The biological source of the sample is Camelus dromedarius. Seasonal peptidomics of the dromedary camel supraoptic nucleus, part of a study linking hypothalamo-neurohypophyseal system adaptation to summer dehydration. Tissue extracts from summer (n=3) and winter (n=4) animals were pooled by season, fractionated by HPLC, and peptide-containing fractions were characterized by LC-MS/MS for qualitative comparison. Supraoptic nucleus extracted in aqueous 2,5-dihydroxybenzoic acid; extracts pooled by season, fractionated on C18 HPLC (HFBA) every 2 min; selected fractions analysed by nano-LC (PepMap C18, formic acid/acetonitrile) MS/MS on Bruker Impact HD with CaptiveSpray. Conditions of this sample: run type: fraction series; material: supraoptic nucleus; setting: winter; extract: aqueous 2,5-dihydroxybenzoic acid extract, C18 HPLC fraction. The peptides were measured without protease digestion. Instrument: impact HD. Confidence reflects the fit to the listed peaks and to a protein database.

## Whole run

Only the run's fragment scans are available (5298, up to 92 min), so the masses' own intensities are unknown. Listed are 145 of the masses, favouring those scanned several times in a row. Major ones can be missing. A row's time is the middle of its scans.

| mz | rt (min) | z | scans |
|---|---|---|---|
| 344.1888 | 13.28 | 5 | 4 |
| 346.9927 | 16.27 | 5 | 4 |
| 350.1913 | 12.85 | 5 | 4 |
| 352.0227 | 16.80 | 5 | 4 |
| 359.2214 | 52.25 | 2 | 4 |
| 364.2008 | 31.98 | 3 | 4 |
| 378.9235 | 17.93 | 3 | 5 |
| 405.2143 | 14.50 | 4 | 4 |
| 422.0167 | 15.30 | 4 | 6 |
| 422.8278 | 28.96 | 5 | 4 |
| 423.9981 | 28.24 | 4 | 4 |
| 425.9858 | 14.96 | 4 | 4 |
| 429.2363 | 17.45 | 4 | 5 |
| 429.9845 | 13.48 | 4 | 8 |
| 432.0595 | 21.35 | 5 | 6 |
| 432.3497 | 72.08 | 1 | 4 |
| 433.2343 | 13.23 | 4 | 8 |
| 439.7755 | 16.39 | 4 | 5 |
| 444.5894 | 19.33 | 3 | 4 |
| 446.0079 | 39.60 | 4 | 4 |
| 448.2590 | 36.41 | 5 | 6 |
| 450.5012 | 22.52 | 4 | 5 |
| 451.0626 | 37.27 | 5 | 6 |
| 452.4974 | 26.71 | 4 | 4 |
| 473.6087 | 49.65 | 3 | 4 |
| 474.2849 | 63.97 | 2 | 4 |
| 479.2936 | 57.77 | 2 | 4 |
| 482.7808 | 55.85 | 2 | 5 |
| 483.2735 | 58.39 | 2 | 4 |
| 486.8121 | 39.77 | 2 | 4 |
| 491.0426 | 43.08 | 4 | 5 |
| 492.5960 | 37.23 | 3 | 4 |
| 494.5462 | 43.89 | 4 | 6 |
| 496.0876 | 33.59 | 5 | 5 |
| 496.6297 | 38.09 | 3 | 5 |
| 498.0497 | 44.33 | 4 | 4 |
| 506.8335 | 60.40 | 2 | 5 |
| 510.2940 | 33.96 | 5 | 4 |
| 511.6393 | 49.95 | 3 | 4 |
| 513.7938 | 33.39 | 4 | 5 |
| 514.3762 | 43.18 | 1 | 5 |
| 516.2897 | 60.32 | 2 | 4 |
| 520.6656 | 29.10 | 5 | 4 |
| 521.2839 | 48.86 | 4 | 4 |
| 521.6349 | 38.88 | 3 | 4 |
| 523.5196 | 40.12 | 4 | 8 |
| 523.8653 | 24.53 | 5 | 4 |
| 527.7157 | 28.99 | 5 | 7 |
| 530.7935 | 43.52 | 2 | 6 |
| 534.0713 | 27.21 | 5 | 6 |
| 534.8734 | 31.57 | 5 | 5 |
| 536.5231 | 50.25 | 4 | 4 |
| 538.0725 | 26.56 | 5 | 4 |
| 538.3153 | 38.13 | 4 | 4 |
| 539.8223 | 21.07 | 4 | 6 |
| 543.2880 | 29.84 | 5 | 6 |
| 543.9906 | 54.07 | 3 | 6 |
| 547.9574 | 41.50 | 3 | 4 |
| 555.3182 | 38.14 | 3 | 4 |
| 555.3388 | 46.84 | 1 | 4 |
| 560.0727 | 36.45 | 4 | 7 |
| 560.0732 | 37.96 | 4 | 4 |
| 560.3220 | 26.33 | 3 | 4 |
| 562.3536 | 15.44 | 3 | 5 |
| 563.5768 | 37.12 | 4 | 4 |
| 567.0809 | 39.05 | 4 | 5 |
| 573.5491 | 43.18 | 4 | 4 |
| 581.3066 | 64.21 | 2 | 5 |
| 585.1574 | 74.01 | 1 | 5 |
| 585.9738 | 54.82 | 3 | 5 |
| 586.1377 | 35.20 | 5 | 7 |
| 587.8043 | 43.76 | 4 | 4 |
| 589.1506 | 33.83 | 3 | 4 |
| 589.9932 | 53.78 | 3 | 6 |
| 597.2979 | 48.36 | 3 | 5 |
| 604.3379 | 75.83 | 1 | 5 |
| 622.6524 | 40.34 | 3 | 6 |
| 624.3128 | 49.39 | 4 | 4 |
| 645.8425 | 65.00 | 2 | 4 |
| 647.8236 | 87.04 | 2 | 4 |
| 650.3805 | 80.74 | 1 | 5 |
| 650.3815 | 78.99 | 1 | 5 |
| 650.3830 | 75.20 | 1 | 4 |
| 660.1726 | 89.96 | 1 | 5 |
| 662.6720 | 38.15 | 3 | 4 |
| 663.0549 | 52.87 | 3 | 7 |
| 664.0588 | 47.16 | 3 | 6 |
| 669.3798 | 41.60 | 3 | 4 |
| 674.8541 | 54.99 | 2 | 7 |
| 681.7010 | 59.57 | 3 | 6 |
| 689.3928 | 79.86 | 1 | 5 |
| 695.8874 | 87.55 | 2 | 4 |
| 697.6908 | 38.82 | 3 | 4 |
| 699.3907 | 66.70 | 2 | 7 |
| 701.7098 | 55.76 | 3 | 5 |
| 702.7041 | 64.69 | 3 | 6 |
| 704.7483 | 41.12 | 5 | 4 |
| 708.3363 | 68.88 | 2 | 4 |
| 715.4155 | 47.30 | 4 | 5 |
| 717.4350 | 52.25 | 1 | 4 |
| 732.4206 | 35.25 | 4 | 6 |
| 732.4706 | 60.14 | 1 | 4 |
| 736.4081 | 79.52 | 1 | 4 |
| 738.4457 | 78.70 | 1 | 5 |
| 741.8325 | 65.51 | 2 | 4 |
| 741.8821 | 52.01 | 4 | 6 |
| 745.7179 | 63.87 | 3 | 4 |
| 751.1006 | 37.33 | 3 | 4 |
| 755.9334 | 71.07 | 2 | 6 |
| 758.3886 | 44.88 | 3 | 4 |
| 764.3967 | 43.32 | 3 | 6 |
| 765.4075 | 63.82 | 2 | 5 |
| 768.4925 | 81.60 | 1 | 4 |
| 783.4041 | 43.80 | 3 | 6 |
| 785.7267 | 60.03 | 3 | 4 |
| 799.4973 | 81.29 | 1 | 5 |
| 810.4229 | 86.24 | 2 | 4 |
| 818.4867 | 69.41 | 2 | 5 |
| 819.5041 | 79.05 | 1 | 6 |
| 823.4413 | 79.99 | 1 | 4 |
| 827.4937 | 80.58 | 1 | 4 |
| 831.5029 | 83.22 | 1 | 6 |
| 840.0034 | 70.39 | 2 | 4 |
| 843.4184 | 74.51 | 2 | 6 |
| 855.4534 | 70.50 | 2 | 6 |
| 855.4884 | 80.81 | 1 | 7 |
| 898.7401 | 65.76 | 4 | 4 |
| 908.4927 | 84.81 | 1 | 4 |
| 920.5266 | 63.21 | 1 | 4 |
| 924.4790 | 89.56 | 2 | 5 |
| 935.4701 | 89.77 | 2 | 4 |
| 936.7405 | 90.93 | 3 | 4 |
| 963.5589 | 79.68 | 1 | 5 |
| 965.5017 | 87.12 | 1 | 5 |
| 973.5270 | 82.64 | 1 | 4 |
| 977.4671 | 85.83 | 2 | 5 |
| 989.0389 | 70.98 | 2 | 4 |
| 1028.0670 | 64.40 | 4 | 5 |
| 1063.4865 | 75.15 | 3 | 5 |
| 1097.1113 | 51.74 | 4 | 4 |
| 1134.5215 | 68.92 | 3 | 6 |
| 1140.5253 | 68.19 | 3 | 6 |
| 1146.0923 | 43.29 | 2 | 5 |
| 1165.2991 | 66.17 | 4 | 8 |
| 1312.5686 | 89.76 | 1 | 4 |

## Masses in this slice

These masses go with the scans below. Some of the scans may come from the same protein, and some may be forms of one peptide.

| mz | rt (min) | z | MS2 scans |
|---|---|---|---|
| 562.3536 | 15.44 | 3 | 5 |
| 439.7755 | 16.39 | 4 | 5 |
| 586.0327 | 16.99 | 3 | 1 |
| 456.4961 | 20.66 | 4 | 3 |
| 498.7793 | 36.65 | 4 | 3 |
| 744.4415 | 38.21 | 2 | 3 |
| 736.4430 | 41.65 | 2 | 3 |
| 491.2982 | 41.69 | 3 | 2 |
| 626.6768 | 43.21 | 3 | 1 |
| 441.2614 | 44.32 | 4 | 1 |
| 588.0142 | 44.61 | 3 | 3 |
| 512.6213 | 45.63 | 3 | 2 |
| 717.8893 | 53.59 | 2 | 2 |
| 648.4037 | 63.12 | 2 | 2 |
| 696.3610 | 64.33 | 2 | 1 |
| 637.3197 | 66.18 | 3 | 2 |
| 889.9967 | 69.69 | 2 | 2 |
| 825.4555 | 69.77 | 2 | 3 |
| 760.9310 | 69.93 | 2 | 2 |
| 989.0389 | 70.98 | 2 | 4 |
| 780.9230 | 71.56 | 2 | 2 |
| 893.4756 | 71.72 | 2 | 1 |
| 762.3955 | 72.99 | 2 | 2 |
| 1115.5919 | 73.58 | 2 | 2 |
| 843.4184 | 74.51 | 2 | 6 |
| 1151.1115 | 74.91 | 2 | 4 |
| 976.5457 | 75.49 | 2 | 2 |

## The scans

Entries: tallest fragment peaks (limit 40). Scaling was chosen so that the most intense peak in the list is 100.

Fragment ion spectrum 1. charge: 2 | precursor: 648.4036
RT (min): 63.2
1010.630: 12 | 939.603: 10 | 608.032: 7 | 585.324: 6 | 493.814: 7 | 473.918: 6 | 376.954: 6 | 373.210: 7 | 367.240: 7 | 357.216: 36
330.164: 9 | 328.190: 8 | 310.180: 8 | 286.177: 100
Proposed peptide: (+42.01)-ATLKEKLIAPVA 90%
Source protein: L-lactate dehydrogenase (Cadr_000029168, A0A5N4C677)
Explained peaks:
m/z 286.177: y3
m/z 310.180: b3-H2O
m/z 328.190: b3
m/z 357.216: y4
m/z 585.324: b5
m/z 939.603: b8
m/z 1010.630: b9

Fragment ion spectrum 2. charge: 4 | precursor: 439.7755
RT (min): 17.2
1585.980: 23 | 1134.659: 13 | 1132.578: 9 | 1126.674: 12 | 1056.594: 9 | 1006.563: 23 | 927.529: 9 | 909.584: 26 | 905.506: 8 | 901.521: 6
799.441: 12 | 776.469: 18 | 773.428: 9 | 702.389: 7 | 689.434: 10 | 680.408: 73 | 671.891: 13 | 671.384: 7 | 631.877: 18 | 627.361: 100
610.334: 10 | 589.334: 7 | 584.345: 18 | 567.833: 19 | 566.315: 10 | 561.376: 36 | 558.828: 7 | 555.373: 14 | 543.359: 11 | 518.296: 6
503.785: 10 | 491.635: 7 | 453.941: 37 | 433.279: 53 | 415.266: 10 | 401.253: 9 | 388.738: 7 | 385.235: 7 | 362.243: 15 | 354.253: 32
Proposed peptide: AVLLPKKTESQKAKSK 99%
Source protein: a variant or close relative of Histone H4 (Cadr_000022263, A0A5N4CQI7)
Explained peaks:
m/z 354.253: internal-PKK
m/z 362.243: y3
m/z 388.738: y7++
m/z 415.266: y4-H2O
m/z 433.279: y4
m/z 453.941: y12+++
m/z 491.635: y13+++
m/z 503.785: y9++
m/z 558.828: y10-H2O++
m/z 561.376: y5
m/z 567.833: y10++
m/z 584.345: internal-PKKTE
m/z 631.877: y11++
m/z 671.891: y12-NH3++
m/z 680.408: y12++
m/z 689.434: y6
m/z 776.469: y7
m/z 905.506: y8
m/z 1006.563: y9
m/z 1134.659: y10
m/z 1585.980: y14

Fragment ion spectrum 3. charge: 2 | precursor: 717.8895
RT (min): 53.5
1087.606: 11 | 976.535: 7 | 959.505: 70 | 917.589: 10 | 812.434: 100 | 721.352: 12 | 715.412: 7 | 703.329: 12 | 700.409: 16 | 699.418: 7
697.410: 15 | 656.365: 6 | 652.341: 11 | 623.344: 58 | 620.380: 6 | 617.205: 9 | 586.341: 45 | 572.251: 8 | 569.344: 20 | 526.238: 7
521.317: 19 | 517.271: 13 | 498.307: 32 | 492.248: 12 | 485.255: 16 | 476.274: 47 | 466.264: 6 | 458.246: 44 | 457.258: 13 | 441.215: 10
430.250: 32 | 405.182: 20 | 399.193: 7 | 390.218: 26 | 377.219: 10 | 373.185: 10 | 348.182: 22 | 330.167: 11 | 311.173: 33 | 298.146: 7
Proposed peptide: VREIAQDFKTDL 99%
Source protein: Histone H3 (Histone H3, A0A5N4CP29)
Explained peaks:
m/z 330.167: y3-H2O
m/z 348.182: y3
m/z 377.219: internal-FKT
m/z 476.274: y4
m/z 492.248: internal-DFKT
m/z 498.307: b4
m/z 517.271: y9-NH3++
m/z 569.344: b5
m/z 623.344: y5
m/z 652.341: b11++
m/z 697.410: b6
m/z 721.352: y6-NH3
m/z 812.434: b7
m/z 959.505: b8
m/z 1087.606: b9

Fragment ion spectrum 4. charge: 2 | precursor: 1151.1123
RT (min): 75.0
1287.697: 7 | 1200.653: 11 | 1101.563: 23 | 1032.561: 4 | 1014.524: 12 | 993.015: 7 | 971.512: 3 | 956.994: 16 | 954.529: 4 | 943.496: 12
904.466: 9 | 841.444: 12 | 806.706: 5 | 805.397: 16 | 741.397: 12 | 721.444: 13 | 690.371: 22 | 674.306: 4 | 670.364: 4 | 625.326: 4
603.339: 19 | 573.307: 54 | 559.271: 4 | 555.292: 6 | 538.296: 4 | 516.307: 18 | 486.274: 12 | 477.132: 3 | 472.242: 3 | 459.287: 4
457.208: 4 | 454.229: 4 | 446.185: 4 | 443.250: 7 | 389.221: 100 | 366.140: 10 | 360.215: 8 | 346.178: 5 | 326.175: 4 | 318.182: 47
Proposed peptide: AFVAPSPATTASPAKVDSSGVIDL 99%
Source protein: Clathrin coat assembly protein AP180 (Cadr_000009975, A0A5N4DX53)
Explained peaks:
m/z 318.182: b3
m/z 360.215: y3
m/z 389.221: b4
m/z 454.229: internal-PSPAT
m/z 459.287: y4
m/z 486.274: b5
m/z 516.307: y5
m/z 555.292: b6-H2O
m/z 573.307: b6
m/z 603.339: y6
m/z 670.364: b7
m/z 690.371: y7
m/z 741.397: b8
m/z 805.397: y8
m/z 904.466: y9
m/z 943.496: b10
m/z 956.994: y20++
m/z 971.512: b21++
m/z 1014.524: b11
m/z 1032.561: y10
m/z 1101.563: b12
m/z 1200.653: y12
m/z 1287.697: y13

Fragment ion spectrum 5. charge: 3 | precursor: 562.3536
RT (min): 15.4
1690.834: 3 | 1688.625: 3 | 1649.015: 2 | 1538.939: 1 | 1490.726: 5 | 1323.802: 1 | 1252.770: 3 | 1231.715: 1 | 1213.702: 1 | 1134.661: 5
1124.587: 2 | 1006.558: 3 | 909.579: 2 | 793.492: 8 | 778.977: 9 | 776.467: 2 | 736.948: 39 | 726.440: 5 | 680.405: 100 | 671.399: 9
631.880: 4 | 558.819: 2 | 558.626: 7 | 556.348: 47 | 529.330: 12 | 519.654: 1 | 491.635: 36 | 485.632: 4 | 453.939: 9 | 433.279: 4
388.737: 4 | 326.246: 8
Compared with scan 2, the neutral mass is about 71.03 Da lighter. The peaks in common include scan 2's y7, y7++, y9, y10, y11++, y12++, y12+++ and y13+++.
Proposed peptide: VLLPKKTESQKAKSK 99%
Source protein: a variant or close relative of Histone H4 (Cadr_000022263, A0A5N4CQI7)
Explained peaks:
m/z 326.246: b3
m/z 388.737: y7++
m/z 433.279: y4
m/z 453.939: y12+++
m/z 491.635: y13+++
m/z 529.330: y14+++
m/z 556.348: precursor-H2O+++
m/z 631.880: y11++
m/z 671.399: y12-H2O++
m/z 680.405: y12++
m/z 736.948: y13++
m/z 776.467: y7
m/z 793.492: y14++
m/z 909.579: b8
m/z 1006.558: y9
m/z 1134.661: y10
m/z 1252.770: b11
m/z 1323.802: b12
m/z 1538.939: b14

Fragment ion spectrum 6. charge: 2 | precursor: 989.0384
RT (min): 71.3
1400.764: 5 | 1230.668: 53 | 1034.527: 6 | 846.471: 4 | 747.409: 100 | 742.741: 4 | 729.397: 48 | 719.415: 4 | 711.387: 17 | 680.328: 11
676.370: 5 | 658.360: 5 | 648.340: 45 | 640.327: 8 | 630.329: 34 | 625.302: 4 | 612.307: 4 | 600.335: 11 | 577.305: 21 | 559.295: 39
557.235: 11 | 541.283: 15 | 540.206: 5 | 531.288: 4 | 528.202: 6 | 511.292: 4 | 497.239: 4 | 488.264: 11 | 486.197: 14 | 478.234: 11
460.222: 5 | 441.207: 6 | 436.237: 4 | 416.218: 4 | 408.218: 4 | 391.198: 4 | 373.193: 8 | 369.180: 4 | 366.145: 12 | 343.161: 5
Proposed peptide: FATASVAVPVSTSKPSSDLL 90%
Source protein: Clathrin coat assembly protein AP180 (Cadr_000009975, A0A5N4DX53)
Explained peaks:
m/z 373.193: b4-H2O
m/z 391.198: b4
m/z 460.222: b5-H2O
m/z 478.234: b5
m/z 559.295: b6-H2O
m/z 577.305: b6
m/z 630.329: b7-H2O
m/z 648.340: b7
m/z 719.415: a8
m/z 729.397: b8-H2O
m/z 747.409: b8
m/z 846.471: y8
m/z 1034.527: y10
m/z 1230.668: y12
m/z 1400.764: y14

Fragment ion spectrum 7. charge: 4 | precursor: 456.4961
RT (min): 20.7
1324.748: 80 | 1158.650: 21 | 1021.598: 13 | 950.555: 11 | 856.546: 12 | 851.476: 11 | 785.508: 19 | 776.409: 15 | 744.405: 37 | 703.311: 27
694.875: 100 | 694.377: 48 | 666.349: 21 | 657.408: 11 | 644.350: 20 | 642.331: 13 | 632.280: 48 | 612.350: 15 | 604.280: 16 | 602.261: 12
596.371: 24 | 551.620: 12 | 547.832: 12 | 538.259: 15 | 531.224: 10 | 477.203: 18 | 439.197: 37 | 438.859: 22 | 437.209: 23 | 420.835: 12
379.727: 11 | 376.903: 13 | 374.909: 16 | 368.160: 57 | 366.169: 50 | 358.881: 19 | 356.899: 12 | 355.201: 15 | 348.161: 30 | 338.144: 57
Proposed peptide: AVTYTEHAKRKTVTAM(+15.99) 99%
Source protein: Histone H4 (Cadr_000022263, A0A5N4CQI7)
Explained peaks:
m/z 338.144: y3
m/z 348.161: internal-TYT-H2O
m/z 366.169: internal-TYT
m/z 368.160: internal-TEH
m/z 437.209: y4
m/z 439.197: internal-TEHA
m/z 531.224: internal-YTEH
m/z 538.259: y5
m/z 551.620: y14+++
m/z 612.350: y11-CH4SO++
m/z 644.350: y11++
m/z 666.349: y6
m/z 694.875: y12++
m/z 744.405: y13-CH4SO++
m/z 776.409: y13++
m/z 950.555: y8
m/z 1021.598: y9
m/z 1158.650: y10
m/z 1324.748: y12-CH4SO

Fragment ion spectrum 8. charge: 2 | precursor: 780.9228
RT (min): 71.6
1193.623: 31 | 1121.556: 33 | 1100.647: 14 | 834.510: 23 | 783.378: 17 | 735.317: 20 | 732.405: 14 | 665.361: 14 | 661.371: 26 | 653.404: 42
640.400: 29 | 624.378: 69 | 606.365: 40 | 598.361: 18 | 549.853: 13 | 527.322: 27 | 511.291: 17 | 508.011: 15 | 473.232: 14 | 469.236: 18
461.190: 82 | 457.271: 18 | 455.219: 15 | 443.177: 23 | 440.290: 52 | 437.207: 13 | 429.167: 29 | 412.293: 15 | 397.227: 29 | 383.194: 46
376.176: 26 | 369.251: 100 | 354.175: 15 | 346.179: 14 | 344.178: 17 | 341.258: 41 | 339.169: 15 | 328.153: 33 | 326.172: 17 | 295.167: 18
Proposed peptide: ALAIAGTLKFNPETD 90%
Source protein: Aconitate hydratase, mitochondrial (Cadr_000017498, A0A5N4DGL4)
Explained peaks:
m/z 328.153: internal-PET
m/z 341.258: a4
m/z 369.251: b4
m/z 412.293: a5
m/z 440.290: b5
m/z 443.177: y4-H2O
m/z 461.190: y4
m/z 598.361: b7
m/z 1100.647: b11
m/z 1121.556: y10

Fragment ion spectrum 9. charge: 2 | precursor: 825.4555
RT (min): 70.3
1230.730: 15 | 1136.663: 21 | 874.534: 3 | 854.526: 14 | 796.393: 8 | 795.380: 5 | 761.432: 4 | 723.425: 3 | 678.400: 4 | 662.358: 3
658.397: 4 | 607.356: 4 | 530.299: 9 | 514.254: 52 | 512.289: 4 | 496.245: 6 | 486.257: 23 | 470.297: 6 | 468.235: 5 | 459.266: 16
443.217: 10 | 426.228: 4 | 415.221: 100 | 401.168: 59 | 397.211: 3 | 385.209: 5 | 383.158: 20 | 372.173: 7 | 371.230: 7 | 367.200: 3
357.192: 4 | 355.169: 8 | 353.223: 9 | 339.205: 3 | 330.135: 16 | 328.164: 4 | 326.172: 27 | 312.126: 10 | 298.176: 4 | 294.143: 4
Proposed peptide: EEAALPGQPVKAPVML 90%
Source protein: Amino acid transporter heavy chain SLC3A2 (Cadr_000014313, A0A5N4DNW8)
Explained peaks:
m/z 312.126: b3-H2O
m/z 330.135: b3
m/z 339.205: internal-ALPG
m/z 353.223: internal-AALP
m/z 383.158: b4-H2O
m/z 385.209: internal-EAAL
m/z 401.168: b4
m/z 459.266: y4
m/z 486.257: a5
m/z 496.245: b5-H2O
m/z 514.254: b5
m/z 530.299: y5
m/z 607.356: internal-PGQPVK
m/z 658.397: y6
m/z 796.393: b8
m/z 854.526: y8
m/z 1136.663: y11

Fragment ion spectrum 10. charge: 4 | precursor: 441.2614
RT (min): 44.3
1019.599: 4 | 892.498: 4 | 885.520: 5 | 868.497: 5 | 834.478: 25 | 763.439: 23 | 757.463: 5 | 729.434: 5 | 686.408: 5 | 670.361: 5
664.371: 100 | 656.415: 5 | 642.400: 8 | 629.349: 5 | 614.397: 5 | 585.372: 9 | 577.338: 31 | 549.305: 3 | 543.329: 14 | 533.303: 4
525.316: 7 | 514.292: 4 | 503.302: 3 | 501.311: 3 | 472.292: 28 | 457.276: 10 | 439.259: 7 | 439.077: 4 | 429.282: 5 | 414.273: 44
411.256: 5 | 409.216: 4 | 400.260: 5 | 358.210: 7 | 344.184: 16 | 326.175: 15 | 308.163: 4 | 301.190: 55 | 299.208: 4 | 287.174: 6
Proposed peptide: LETLGKTGKAVSYLGPK 99%
Source protein: Copper transport protein ATOX1 (Cadr_000004922, A0A5N4ECW3)
Explained peaks:
m/z 287.174: internal-GKT
m/z 299.208: internal-LGK
m/z 301.190: y3
m/z 326.175: b3-H2O
m/z 344.184: b3
m/z 358.210: internal-TGKA
m/z 400.260: internal-TLGK
m/z 414.273: y4
m/z 439.259: b4-H2O
m/z 514.292: b5
m/z 577.338: y5
m/z 664.371: y6
m/z 763.439: y7
m/z 834.478: y8
m/z 1019.599: y10

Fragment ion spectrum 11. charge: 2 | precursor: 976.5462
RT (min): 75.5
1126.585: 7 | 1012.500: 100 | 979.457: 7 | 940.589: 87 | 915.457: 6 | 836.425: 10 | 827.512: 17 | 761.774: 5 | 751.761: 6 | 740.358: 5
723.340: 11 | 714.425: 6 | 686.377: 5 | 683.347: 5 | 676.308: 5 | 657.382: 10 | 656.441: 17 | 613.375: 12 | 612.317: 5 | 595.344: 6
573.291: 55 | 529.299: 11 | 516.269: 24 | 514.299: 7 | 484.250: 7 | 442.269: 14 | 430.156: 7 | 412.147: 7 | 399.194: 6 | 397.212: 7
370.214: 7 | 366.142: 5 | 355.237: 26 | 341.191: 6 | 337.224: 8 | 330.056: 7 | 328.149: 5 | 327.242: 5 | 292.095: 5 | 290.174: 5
Proposed peptide: AGGVKTVTLIPGDGIGPEISA 99%
Source protein: Isocitrate dehydrogenase [NAD] subunit alpha, mitochondrial (Cadr_000026207, A0A5N4CE67)
Explained peaks:
m/z 290.174: y3
m/z 397.212: internal-IGPE
m/z 514.299: b6
m/z 516.269: y5
m/z 573.291: y6
m/z 613.375: b7
m/z 686.377: y7
m/z 714.425: b8
m/z 827.512: b9
m/z 915.457: y10
m/z 940.589: b10
m/z 1012.500: y11

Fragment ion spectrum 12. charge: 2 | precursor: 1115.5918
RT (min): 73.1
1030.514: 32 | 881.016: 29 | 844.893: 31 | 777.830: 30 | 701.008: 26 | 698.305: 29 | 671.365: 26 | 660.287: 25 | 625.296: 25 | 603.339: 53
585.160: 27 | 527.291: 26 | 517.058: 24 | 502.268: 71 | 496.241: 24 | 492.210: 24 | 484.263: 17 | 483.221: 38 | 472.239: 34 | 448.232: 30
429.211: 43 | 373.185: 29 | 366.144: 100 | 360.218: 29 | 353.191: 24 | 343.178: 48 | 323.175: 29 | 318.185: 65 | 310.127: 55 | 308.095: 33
Against scan 4, this peptide measures about 71.04 Da lighter. The peaks in common include scan 4's y3 and y6. Shifted by that mass: that scan's b4 to 318.185 (b3 here), b6 to 502.268 (b5 here), b12 to 1030.514 (b11 here).
Proposed peptide: FVAPSPATTASPAKVDSSGVIDL 60%
Source protein: Clathrin coat assembly protein AP180 (Cadr_000009975, A0A5N4DX53), if the peptide is right
Explained peaks:
m/z 318.185: b3
m/z 360.218: y3
m/z 484.263: b5-H2O
m/z 502.268: b5
m/z 603.339: y6
m/z 671.365: y14-NH3++
m/z 1030.514: b11

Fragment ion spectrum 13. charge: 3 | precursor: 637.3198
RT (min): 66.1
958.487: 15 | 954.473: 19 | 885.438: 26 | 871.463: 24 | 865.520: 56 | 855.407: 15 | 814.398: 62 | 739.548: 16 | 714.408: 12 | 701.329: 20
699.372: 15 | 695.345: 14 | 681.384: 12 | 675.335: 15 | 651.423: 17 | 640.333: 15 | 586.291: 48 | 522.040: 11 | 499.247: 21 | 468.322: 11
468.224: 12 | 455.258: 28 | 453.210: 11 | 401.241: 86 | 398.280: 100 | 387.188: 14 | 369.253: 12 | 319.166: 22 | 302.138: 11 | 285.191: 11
Proposed peptide: YDIAHTPGVAADLSHIET 90%
Source protein: Malate dehydrogenase (Cadr_000023726, A0A5N4CXG3)
Explained peaks:
m/z 387.188: internal-ADLS
m/z 453.210: internal-DLSH
m/z 586.291: y5
m/z 699.372: y6
m/z 701.329: b6
m/z 814.398: y7
m/z 855.407: b8
m/z 885.438: y8
m/z 954.473: b9

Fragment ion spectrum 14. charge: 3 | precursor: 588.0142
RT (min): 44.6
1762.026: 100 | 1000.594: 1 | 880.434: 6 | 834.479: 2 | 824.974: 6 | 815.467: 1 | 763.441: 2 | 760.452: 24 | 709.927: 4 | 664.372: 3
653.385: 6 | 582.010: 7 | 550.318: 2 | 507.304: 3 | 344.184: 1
The same neutral mass as scan 10, at another charge and at about the same time. Shared peaks include scan 10's b3, y6, y7 and y8.
Proposed peptide: LETLGKTGKAVSYLGPK 90%
Source protein: Copper transport protein ATOX1 (Cadr_000004922, A0A5N4ECW3)
Explained peaks:
m/z 344.184: b3
m/z 507.304: y15+++
m/z 550.318: y16+++
m/z 582.010: precursor-H2O+++
m/z 653.385: y13++
m/z 664.372: y6
m/z 709.927: y14++
m/z 760.452: y15++
m/z 763.441: y7
m/z 824.974: y16++
m/z 834.479: y8
m/z 1762.026: precursor

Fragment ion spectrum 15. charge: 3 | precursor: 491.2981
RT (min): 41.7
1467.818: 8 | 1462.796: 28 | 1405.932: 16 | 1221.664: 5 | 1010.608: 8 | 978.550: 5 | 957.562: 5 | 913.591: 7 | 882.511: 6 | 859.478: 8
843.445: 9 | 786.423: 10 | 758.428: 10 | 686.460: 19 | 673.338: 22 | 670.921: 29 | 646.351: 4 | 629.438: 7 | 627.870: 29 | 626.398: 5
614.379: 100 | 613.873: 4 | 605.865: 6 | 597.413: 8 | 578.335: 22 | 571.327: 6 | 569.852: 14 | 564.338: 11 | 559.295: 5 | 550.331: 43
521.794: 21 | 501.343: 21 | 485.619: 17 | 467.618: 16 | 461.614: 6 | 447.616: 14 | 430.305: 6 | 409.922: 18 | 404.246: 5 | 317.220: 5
Proposed peptide: MLKGENLGKAIVKA 99%
Source protein: Prostaglandin reductase 1 (Cadr_000016032, A0A5N4EB94)
Explained peaks:
m/z 317.220: y3
m/z 409.922: y12+++
m/z 430.305: y4
m/z 447.616: y13+++
m/z 485.619: precursor-NH3+++
m/z 501.343: y5
m/z 521.794: b10++
m/z 550.331: y11++
m/z 559.295: b5
m/z 578.335: b11++
m/z 605.865: y12-NH3++
m/z 614.379: y12++
m/z 627.870: b12++
m/z 629.438: y6
m/z 670.921: y13++
m/z 673.338: b6
m/z 686.460: y7
m/z 758.428: a7
m/z 786.423: b7
m/z 843.445: b8
m/z 913.591: y9

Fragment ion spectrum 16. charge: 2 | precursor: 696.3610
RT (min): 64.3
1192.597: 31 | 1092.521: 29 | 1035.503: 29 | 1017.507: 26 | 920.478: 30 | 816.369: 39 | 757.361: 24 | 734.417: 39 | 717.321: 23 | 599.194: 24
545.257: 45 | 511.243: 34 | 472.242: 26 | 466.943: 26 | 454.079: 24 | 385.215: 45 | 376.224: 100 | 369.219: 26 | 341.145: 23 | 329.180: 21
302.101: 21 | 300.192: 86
Proposed peptide: SIVGDGETKEPFL 90%
Source protein: Stannin (Stannin, A0A5N4CWX4)
Explained peaks:
m/z 300.192: b3
m/z 302.101: internal-DGE
m/z 376.224: y3
m/z 472.242: b5
m/z 734.417: y6
m/z 920.478: y8
m/z 1017.507: y9-H2O
m/z 1035.503: y9
m/z 1092.521: y10

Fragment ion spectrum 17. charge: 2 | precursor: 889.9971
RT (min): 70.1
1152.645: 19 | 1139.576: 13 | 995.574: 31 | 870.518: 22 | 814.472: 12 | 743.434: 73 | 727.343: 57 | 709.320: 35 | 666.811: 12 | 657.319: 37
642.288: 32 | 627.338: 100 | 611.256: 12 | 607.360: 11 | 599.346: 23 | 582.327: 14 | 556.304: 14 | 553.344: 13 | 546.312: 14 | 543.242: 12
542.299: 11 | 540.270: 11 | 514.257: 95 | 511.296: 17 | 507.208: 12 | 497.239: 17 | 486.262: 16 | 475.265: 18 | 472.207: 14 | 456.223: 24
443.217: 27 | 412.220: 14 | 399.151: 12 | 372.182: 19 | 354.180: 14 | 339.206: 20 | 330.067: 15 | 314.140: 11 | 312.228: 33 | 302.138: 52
Proposed peptide: LEEAALPGQPVKAPVM(+15.99)L 90%
Source protein: Amino acid transporter heavy chain SLC3A2 (Cadr_000014313, A0A5N4DNW8)
Explained peaks:
m/z 339.206: internal-ALPG
m/z 372.182: b3
m/z 443.217: b4
m/z 475.265: y4
m/z 486.262: a5
m/z 514.257: b5
m/z 599.346: a6
m/z 607.360: internal-PGQPVK
m/z 627.338: b6
m/z 870.518: y8
m/z 1152.645: y11

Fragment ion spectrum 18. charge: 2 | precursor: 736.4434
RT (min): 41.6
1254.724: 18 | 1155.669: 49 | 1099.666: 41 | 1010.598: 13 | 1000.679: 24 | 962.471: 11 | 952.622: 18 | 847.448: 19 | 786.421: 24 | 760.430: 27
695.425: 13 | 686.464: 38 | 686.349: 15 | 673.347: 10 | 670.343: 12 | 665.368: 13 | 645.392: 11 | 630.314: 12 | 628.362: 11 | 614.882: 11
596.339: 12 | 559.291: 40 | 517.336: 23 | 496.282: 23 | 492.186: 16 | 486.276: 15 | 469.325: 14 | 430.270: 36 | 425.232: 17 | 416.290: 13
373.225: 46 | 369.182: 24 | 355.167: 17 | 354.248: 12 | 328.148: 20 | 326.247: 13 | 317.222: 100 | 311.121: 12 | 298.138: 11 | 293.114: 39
The same neutral mass as scan 15, in a different charge state and at about the same time. Recurring here: that scan's b5, b6, b7, y3 and y7.
Proposed peptide: MLKGENLGKAIVKA 99%
Source protein: Prostaglandin reductase 1 (Cadr_000016032, A0A5N4EB94)
Explained peaks:
m/z 317.222: y3
m/z 373.225: b3
m/z 486.276: b9++
m/z 559.291: b5
m/z 673.347: b6
m/z 686.464: y7
m/z 786.421: b7
m/z 1099.666: y11
m/z 1155.669: b11
m/z 1254.724: b12

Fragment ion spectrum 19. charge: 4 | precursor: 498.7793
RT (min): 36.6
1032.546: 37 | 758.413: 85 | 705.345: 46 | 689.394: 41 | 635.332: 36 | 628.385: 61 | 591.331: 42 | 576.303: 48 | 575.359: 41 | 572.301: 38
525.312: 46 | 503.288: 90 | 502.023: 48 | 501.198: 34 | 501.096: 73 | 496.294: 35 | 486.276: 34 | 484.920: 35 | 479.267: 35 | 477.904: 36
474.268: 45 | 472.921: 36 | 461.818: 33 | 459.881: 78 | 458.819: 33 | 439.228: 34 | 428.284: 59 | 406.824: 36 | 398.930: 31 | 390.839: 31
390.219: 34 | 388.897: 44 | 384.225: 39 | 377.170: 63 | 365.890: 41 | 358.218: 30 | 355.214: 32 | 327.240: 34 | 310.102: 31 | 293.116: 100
Proposed peptide: VKVTFNSALAQKEAKKDD 90%
Source protein: Integral membrane protein 2 (Cadr_000012654, A0A5N4D9D8)
Explained peaks:
m/z 327.240: b3
m/z 377.170: y3
m/z 384.225: internal-ALAQ
m/z 428.284: b4
m/z 575.359: b5
m/z 576.303: y5
m/z 689.394: b6
m/z 705.345: y6
m/z 758.413: b7-H2O
m/z 1032.546: y9

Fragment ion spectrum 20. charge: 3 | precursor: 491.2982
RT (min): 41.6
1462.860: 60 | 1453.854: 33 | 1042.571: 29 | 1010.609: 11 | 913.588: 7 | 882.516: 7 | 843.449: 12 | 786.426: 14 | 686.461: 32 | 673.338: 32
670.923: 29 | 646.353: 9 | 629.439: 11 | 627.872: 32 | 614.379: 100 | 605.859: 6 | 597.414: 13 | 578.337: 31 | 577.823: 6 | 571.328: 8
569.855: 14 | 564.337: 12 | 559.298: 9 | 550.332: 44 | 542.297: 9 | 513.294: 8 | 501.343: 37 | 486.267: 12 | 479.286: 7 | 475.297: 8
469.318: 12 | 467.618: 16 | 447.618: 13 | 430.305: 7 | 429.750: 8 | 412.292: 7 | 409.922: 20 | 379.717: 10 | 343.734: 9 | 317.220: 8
Same precursor as scan 15 and at about the same time. Shared peaks include scan 15's y6, y7, y9, y11++, y12++, y12+++, y13++ and y13+++.
Proposed peptide: MLKGENLGKAIVKA 99%
Source protein: Prostaglandin reductase 1 (Cadr_000016032, A0A5N4EB94)
Explained peaks:
m/z 317.220: y3
m/z 343.734: y7++
m/z 409.922: y12+++
m/z 412.292: y4-H2O
m/z 430.305: y4
m/z 447.618: y13+++
m/z 501.343: y5
m/z 550.332: y11++
m/z 559.298: b5
m/z 578.337: b11++
m/z 605.859: y12-NH3++
m/z 614.379: y12++
m/z 627.872: b12++
m/z 629.439: y6
m/z 670.923: y13++
m/z 673.338: b6
m/z 686.461: y7
m/z 786.426: b7
m/z 843.449: b8
m/z 913.588: y9
m/z 1042.571: b10

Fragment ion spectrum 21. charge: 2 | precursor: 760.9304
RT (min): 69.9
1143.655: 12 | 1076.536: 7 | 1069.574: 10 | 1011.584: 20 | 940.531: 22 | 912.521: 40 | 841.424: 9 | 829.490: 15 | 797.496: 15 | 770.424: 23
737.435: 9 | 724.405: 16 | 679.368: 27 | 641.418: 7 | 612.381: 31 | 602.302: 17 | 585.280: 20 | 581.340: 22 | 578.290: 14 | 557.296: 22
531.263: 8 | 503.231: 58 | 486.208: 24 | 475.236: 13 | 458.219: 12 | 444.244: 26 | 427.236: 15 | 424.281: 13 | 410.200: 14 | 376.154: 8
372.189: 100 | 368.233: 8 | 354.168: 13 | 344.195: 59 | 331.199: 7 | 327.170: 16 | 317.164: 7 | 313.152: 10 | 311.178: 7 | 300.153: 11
Proposed peptide: GLAPLEGIGRPEQAL 90%
Source protein: Agouti-related protein (Cadr_000011259, A0A5N4DUM5)
Explained peaks:
m/z 331.199: y3
m/z 557.296: y5
m/z 581.340: b6
m/z 770.424: y7
m/z 940.531: y9
m/z 1069.574: y10

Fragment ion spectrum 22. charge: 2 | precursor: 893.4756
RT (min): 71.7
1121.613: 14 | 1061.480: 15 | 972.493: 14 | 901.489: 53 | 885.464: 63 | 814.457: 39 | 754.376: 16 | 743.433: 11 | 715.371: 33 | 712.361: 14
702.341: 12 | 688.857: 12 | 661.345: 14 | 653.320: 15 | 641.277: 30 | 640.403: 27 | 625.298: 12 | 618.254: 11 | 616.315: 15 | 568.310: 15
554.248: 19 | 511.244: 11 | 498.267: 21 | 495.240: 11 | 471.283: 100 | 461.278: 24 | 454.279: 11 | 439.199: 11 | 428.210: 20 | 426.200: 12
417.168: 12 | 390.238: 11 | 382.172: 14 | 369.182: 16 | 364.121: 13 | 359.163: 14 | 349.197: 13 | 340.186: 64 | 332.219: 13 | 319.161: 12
Proposed peptide: MALGKDVVSPPETEVTL 90%
Source protein: Microtubule-associated protein 4 (Cadr_000020284, A0A5N4D0H6)
Explained peaks:
m/z 332.219: y3
m/z 554.248: internal-PPETE
m/z 616.315: b6
m/z 653.320: internal-PPETEV
m/z 715.371: b7
m/z 814.457: b8
m/z 885.464: y8
m/z 901.489: b9
m/z 972.493: y9

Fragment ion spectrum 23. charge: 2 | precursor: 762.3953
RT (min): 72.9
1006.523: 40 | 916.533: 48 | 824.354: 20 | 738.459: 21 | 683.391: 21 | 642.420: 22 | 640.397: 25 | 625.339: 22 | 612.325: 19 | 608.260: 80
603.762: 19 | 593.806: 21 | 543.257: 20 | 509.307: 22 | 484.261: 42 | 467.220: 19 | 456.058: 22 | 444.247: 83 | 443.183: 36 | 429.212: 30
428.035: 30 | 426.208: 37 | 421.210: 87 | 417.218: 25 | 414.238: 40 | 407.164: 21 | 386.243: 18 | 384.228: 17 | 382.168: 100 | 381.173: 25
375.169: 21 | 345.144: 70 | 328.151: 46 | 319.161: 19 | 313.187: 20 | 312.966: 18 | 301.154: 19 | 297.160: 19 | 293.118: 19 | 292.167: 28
Proposed peptide: AIAGTLKFNPETDF 90%
Source protein: Aconitate hydratase, mitochondrial (Cadr_000017498, A0A5N4DGL4)
Explained peaks:
m/z 313.187: b4
m/z 328.151: internal-PET
m/z 382.168: y3
m/z 386.243: a5
m/z 414.238: b5
m/z 443.183: internal-PETD
m/z 509.307: b6-H2O
m/z 608.260: y5
m/z 916.533: b9

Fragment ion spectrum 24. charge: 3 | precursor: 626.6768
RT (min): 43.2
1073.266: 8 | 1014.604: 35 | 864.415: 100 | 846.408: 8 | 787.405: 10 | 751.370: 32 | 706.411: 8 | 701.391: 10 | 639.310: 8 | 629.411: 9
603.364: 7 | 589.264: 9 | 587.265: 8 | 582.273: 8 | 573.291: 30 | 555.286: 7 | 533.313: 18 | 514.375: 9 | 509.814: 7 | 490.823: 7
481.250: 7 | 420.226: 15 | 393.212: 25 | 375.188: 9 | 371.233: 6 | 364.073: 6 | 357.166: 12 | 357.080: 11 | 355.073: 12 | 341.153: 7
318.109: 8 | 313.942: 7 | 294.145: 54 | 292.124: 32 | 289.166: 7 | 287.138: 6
Proposed peptide: YQKLESDPRTKTLLAD 90%
Source protein: Stress-induced-phosphoprotein 1 (Cadr_000030239, A0A5N4BY13)
Explained peaks:
m/z 292.124: b2
m/z 371.233: internal-KLE
m/z 375.188: b6++
m/z 420.226: b3
m/z 533.313: b4
m/z 846.408: b7-H2O
m/z 864.415: b7
m/z 1014.604: y9

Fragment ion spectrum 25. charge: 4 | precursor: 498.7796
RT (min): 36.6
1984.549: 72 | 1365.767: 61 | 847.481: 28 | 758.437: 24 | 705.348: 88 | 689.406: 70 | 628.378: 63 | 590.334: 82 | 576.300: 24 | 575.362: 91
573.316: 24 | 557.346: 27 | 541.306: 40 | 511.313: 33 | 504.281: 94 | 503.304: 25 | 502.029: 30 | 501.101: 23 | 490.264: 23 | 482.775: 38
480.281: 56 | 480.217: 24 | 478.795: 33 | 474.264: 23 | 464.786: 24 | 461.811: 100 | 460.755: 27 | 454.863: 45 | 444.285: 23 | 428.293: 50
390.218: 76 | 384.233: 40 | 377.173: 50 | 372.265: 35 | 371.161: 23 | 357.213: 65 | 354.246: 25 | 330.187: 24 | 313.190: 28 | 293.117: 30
The same precursor as scan 19 and at about the same time. Shared peaks include that scan's b4, b5, b6, y3, y5 and y6.
Proposed peptide: VKVTFNSALAQKEAKKDD 90%
Source protein: Integral membrane protein 2 (Cadr_000012654, A0A5N4D9D8)
Explained peaks:
m/z 313.190: internal-LAQ
m/z 377.173: y3
m/z 428.293: b4
m/z 557.346: b5-H2O
m/z 573.316: y10++
m/z 575.362: b5
m/z 576.300: y5
m/z 689.406: b6
m/z 705.348: y6
m/z 758.437: b7-H2O
m/z 847.481: b8

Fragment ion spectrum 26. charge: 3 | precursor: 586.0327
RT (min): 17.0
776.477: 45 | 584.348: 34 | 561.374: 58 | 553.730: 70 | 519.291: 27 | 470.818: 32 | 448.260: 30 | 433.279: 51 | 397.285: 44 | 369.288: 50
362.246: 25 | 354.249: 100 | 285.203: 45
Same neutral mass as scan 2, in a different charge state and at about the same time. The peaks in common include that scan's y3, y4, y5 and y7.
Proposed peptide: AVLLPKKTESQKAKSK 90%
Source protein: a variant or close relative of Histone H4 (Cadr_000022263, A0A5N4CQI7)
Explained peaks:
m/z 362.246: y3
m/z 369.288: a4
m/z 397.285: b4
m/z 433.279: y4
m/z 561.374: y5
m/z 584.348: internal-PKKTE
m/z 776.477: y7

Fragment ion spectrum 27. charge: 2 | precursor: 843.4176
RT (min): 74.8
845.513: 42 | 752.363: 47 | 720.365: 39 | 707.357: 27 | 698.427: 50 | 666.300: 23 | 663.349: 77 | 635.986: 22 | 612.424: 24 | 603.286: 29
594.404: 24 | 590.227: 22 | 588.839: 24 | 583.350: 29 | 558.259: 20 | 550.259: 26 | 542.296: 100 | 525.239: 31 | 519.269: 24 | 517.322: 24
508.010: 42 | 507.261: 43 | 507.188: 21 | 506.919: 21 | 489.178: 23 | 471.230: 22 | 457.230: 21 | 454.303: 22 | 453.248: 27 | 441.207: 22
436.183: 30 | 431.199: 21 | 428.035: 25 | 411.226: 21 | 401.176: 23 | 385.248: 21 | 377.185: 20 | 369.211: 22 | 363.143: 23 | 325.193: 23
Proposed peptide: (-17.03)-QLTHSLGGGTGSGM(+15.99)GTLL 60%
Source protein: Tubulin beta chain (Cadr_000022490, A0A5N4CQA5), if the peptide is right
Explained peaks:
m/z 385.248: y4-H2O
m/z 550.259: b5
m/z 663.349: b6
m/z 720.365: b7

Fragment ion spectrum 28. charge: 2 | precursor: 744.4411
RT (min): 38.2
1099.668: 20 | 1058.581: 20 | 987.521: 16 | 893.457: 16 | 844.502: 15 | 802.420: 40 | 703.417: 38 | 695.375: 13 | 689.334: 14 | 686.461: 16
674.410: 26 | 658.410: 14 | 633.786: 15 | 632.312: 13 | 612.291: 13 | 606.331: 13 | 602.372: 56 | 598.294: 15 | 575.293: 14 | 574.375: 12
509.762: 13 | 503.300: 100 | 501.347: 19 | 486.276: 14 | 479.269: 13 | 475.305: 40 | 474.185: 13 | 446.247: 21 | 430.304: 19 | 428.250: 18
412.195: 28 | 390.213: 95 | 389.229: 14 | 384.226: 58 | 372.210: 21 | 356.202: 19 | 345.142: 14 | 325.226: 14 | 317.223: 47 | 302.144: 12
Compared with scan 20, the neutral mass is about 15.99 Da heavier. Shared peaks include that scan's y3, y4, y5 and y7. Shifted by that mass: that scan's b5 to 575.293, b6 to 689.334, b7 to 802.420, b10 to 1058.581.
Proposed peptide: M(+15.99)LKGENLGKAIVKA 99%
Source protein: Prostaglandin reductase 1 (Cadr_000016032, A0A5N4EB94)
Explained peaks:
m/z 317.223: y3
m/z 325.226: b3-CH4SO
m/z 389.229: b3
m/z 430.304: y4
m/z 446.247: b4
m/z 501.347: y5
m/z 575.293: b5
m/z 686.461: y7
m/z 689.334: b6
m/z 802.420: b7
m/z 987.521: b9
m/z 1058.581: b10
m/z 1099.668: y11

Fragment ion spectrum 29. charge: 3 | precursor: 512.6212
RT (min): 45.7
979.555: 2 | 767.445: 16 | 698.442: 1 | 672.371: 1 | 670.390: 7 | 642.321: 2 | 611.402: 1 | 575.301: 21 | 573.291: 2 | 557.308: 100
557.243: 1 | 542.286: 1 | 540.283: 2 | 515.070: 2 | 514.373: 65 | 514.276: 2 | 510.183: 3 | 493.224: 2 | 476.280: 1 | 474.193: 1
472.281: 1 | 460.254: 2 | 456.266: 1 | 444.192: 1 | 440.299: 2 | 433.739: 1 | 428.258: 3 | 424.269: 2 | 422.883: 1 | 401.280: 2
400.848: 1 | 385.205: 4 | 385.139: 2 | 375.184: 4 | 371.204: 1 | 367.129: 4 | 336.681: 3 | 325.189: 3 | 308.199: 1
Proposed peptide: SLARM(+15.99)PPPLPARVD 99%
Source protein: Glial fibrillary acidic protein (Cadr_000019499, A0A5N4D3W8)
Explained peaks:
m/z 308.199: internal-PPL
m/z 336.681: b6++
m/z 371.204: y3-H2O
m/z 375.184: internal-ARM(+15.99)
m/z 385.205: b7++
m/z 424.269: internal-PARV
m/z 428.258: b4
m/z 433.739: b8++
m/z 460.254: y4
m/z 472.281: y9-H2O++
m/z 540.283: y5-NH3
m/z 557.308: y5
m/z 575.301: b5
m/z 670.390: y6
m/z 767.445: y7
m/z 979.555: b9

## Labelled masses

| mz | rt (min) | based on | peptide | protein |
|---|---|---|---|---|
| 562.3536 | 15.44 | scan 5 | VLLPKKTESQKAKSK | a variant or close relative of Histone H4 (A0A5N4CQI7) |
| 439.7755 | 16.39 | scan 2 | AVLLPKKTESQKAKSK | a variant or close relative of Histone H4 (A0A5N4CQI7) |
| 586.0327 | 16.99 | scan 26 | AVLLPKKTESQKAKSK | a variant or close relative of Histone H4 (A0A5N4CQI7) |
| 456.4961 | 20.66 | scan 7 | AVTYTEHAKRKTVTAM(+15.99) | Histone H4 (A0A5N4CQI7) |
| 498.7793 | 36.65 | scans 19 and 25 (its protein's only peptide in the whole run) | VKVTFNSALAQKEAKKDD | Integral membrane protein 2 (A0A5N4D9D8) (rests on one peptide) |
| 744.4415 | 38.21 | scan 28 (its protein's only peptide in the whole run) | M(+15.99)LKGENLGKAIVKA | Prostaglandin reductase 1 (A0A5N4EB94) (rests on one peptide) |
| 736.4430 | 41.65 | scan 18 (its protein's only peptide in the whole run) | MLKGENLGKAIVKA | Prostaglandin reductase 1 (A0A5N4EB94) (rests on one peptide) |
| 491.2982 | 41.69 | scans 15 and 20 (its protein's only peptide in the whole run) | MLKGENLGKAIVKA | Prostaglandin reductase 1 (A0A5N4EB94) (rests on one peptide) |
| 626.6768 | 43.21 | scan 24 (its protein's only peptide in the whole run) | YQKLESDPRTKTLLAD | Stress-induced-phosphoprotein 1 (A0A5N4BY13) (rests on one peptide) |
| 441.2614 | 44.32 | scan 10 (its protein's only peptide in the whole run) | LETLGKTGKAVSYLGPK | Copper transport protein ATOX1 (A0A5N4ECW3) (rests on one peptide) |
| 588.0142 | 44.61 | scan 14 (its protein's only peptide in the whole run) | LETLGKTGKAVSYLGPK | Copper transport protein ATOX1 (A0A5N4ECW3) (rests on one peptide) |
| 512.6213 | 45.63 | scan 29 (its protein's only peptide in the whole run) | SLARM(+15.99)PPPLPARVD | Glial fibrillary acidic protein (A0A5N4D3W8) (rests on one peptide) |
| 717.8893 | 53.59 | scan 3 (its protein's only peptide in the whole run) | VREIAQDFKTDL | Histone H3 (rests on one peptide) |
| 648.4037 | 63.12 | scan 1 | (+42.01)-ATLKEKLIAPVA | L-lactate dehydrogenase (A0A5N4C677) |
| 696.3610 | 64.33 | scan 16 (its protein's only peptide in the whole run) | SIVGDGETKEPFL | Stannin (rests on one peptide) |
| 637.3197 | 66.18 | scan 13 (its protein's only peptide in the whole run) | YDIAHTPGVAADLSHIET | Malate dehydrogenase (A0A5N4CXG3) (rests on one peptide) |
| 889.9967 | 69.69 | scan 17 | LEEAALPGQPVKAPVM(+15.99)L | Amino acid transporter heavy chain SLC3A2 (A0A5N4DNW8) |
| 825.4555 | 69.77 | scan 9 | EEAALPGQPVKAPVML | Amino acid transporter heavy chain SLC3A2 (A0A5N4DNW8) |
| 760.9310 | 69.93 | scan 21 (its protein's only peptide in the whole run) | GLAPLEGIGRPEQAL | Agouti-related protein (A0A5N4DUM5) (rests on one peptide) |
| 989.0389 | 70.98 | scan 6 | FATASVAVPVSTSKPSSDLL | Clathrin coat assembly protein AP180 (A0A5N4DX53) |
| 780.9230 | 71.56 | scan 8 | ALAIAGTLKFNPETD | Aconitate hydratase, mitochondrial (A0A5N4DGL4) |
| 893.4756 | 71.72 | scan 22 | MALGKDVVSPPETEVTL | Microtubule-associated protein 4 (A0A5N4D0H6) |
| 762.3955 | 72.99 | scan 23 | AIAGTLKFNPETDF | Aconitate hydratase, mitochondrial (A0A5N4DGL4) |
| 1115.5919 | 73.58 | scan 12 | FVAPSPATTASPAKVDSSGVIDL (uncertain) | Clathrin coat assembly protein AP180 (A0A5N4DX53), if the peptide is right |
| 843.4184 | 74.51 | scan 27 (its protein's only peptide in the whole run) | (-17.03)-QLTHSLGGGTGSGM(+15.99)GTLL (uncertain) | Tubulin beta chain (A0A5N4CQA5), if the peptide is right (rests on one peptide) |
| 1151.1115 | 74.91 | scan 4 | AFVAPSPATTASPAKVDSSGVIDL | Clathrin coat assembly protein AP180 (A0A5N4DX53) |
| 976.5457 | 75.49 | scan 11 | AGGVKTVTLIPGDGIGPEISA | Isocitrate dehydrogenase [NAD] subunit alpha, mitochondrial (A0A5N4CE67) |

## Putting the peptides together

- Scans 2, 5, 7 and 26: 3 peptides of Histone H4 (Cadr_000022263, A0A5N4CQI7) or of its close relatives.
- Scans 4 and 6: 2 peptides of Clathrin coat assembly protein AP180 (Cadr_000009975, A0A5N4DX53). These scans cover residues 243-262 and 381-404 of its 537 residues. Scan 12 may belong here too.
- Scans 8 and 23: 2 peptides of Aconitate hydratase, mitochondrial (Cadr_000017498, A0A5N4DGL4). These scans cover residues 465-480 of its 748 residues.
- Scans 9 and 17: 2 peptides of Amino acid transporter heavy chain SLC3A2 (Cadr_000014313, A0A5N4DNW8). These scans cover residues 390-406 of its 546 residues.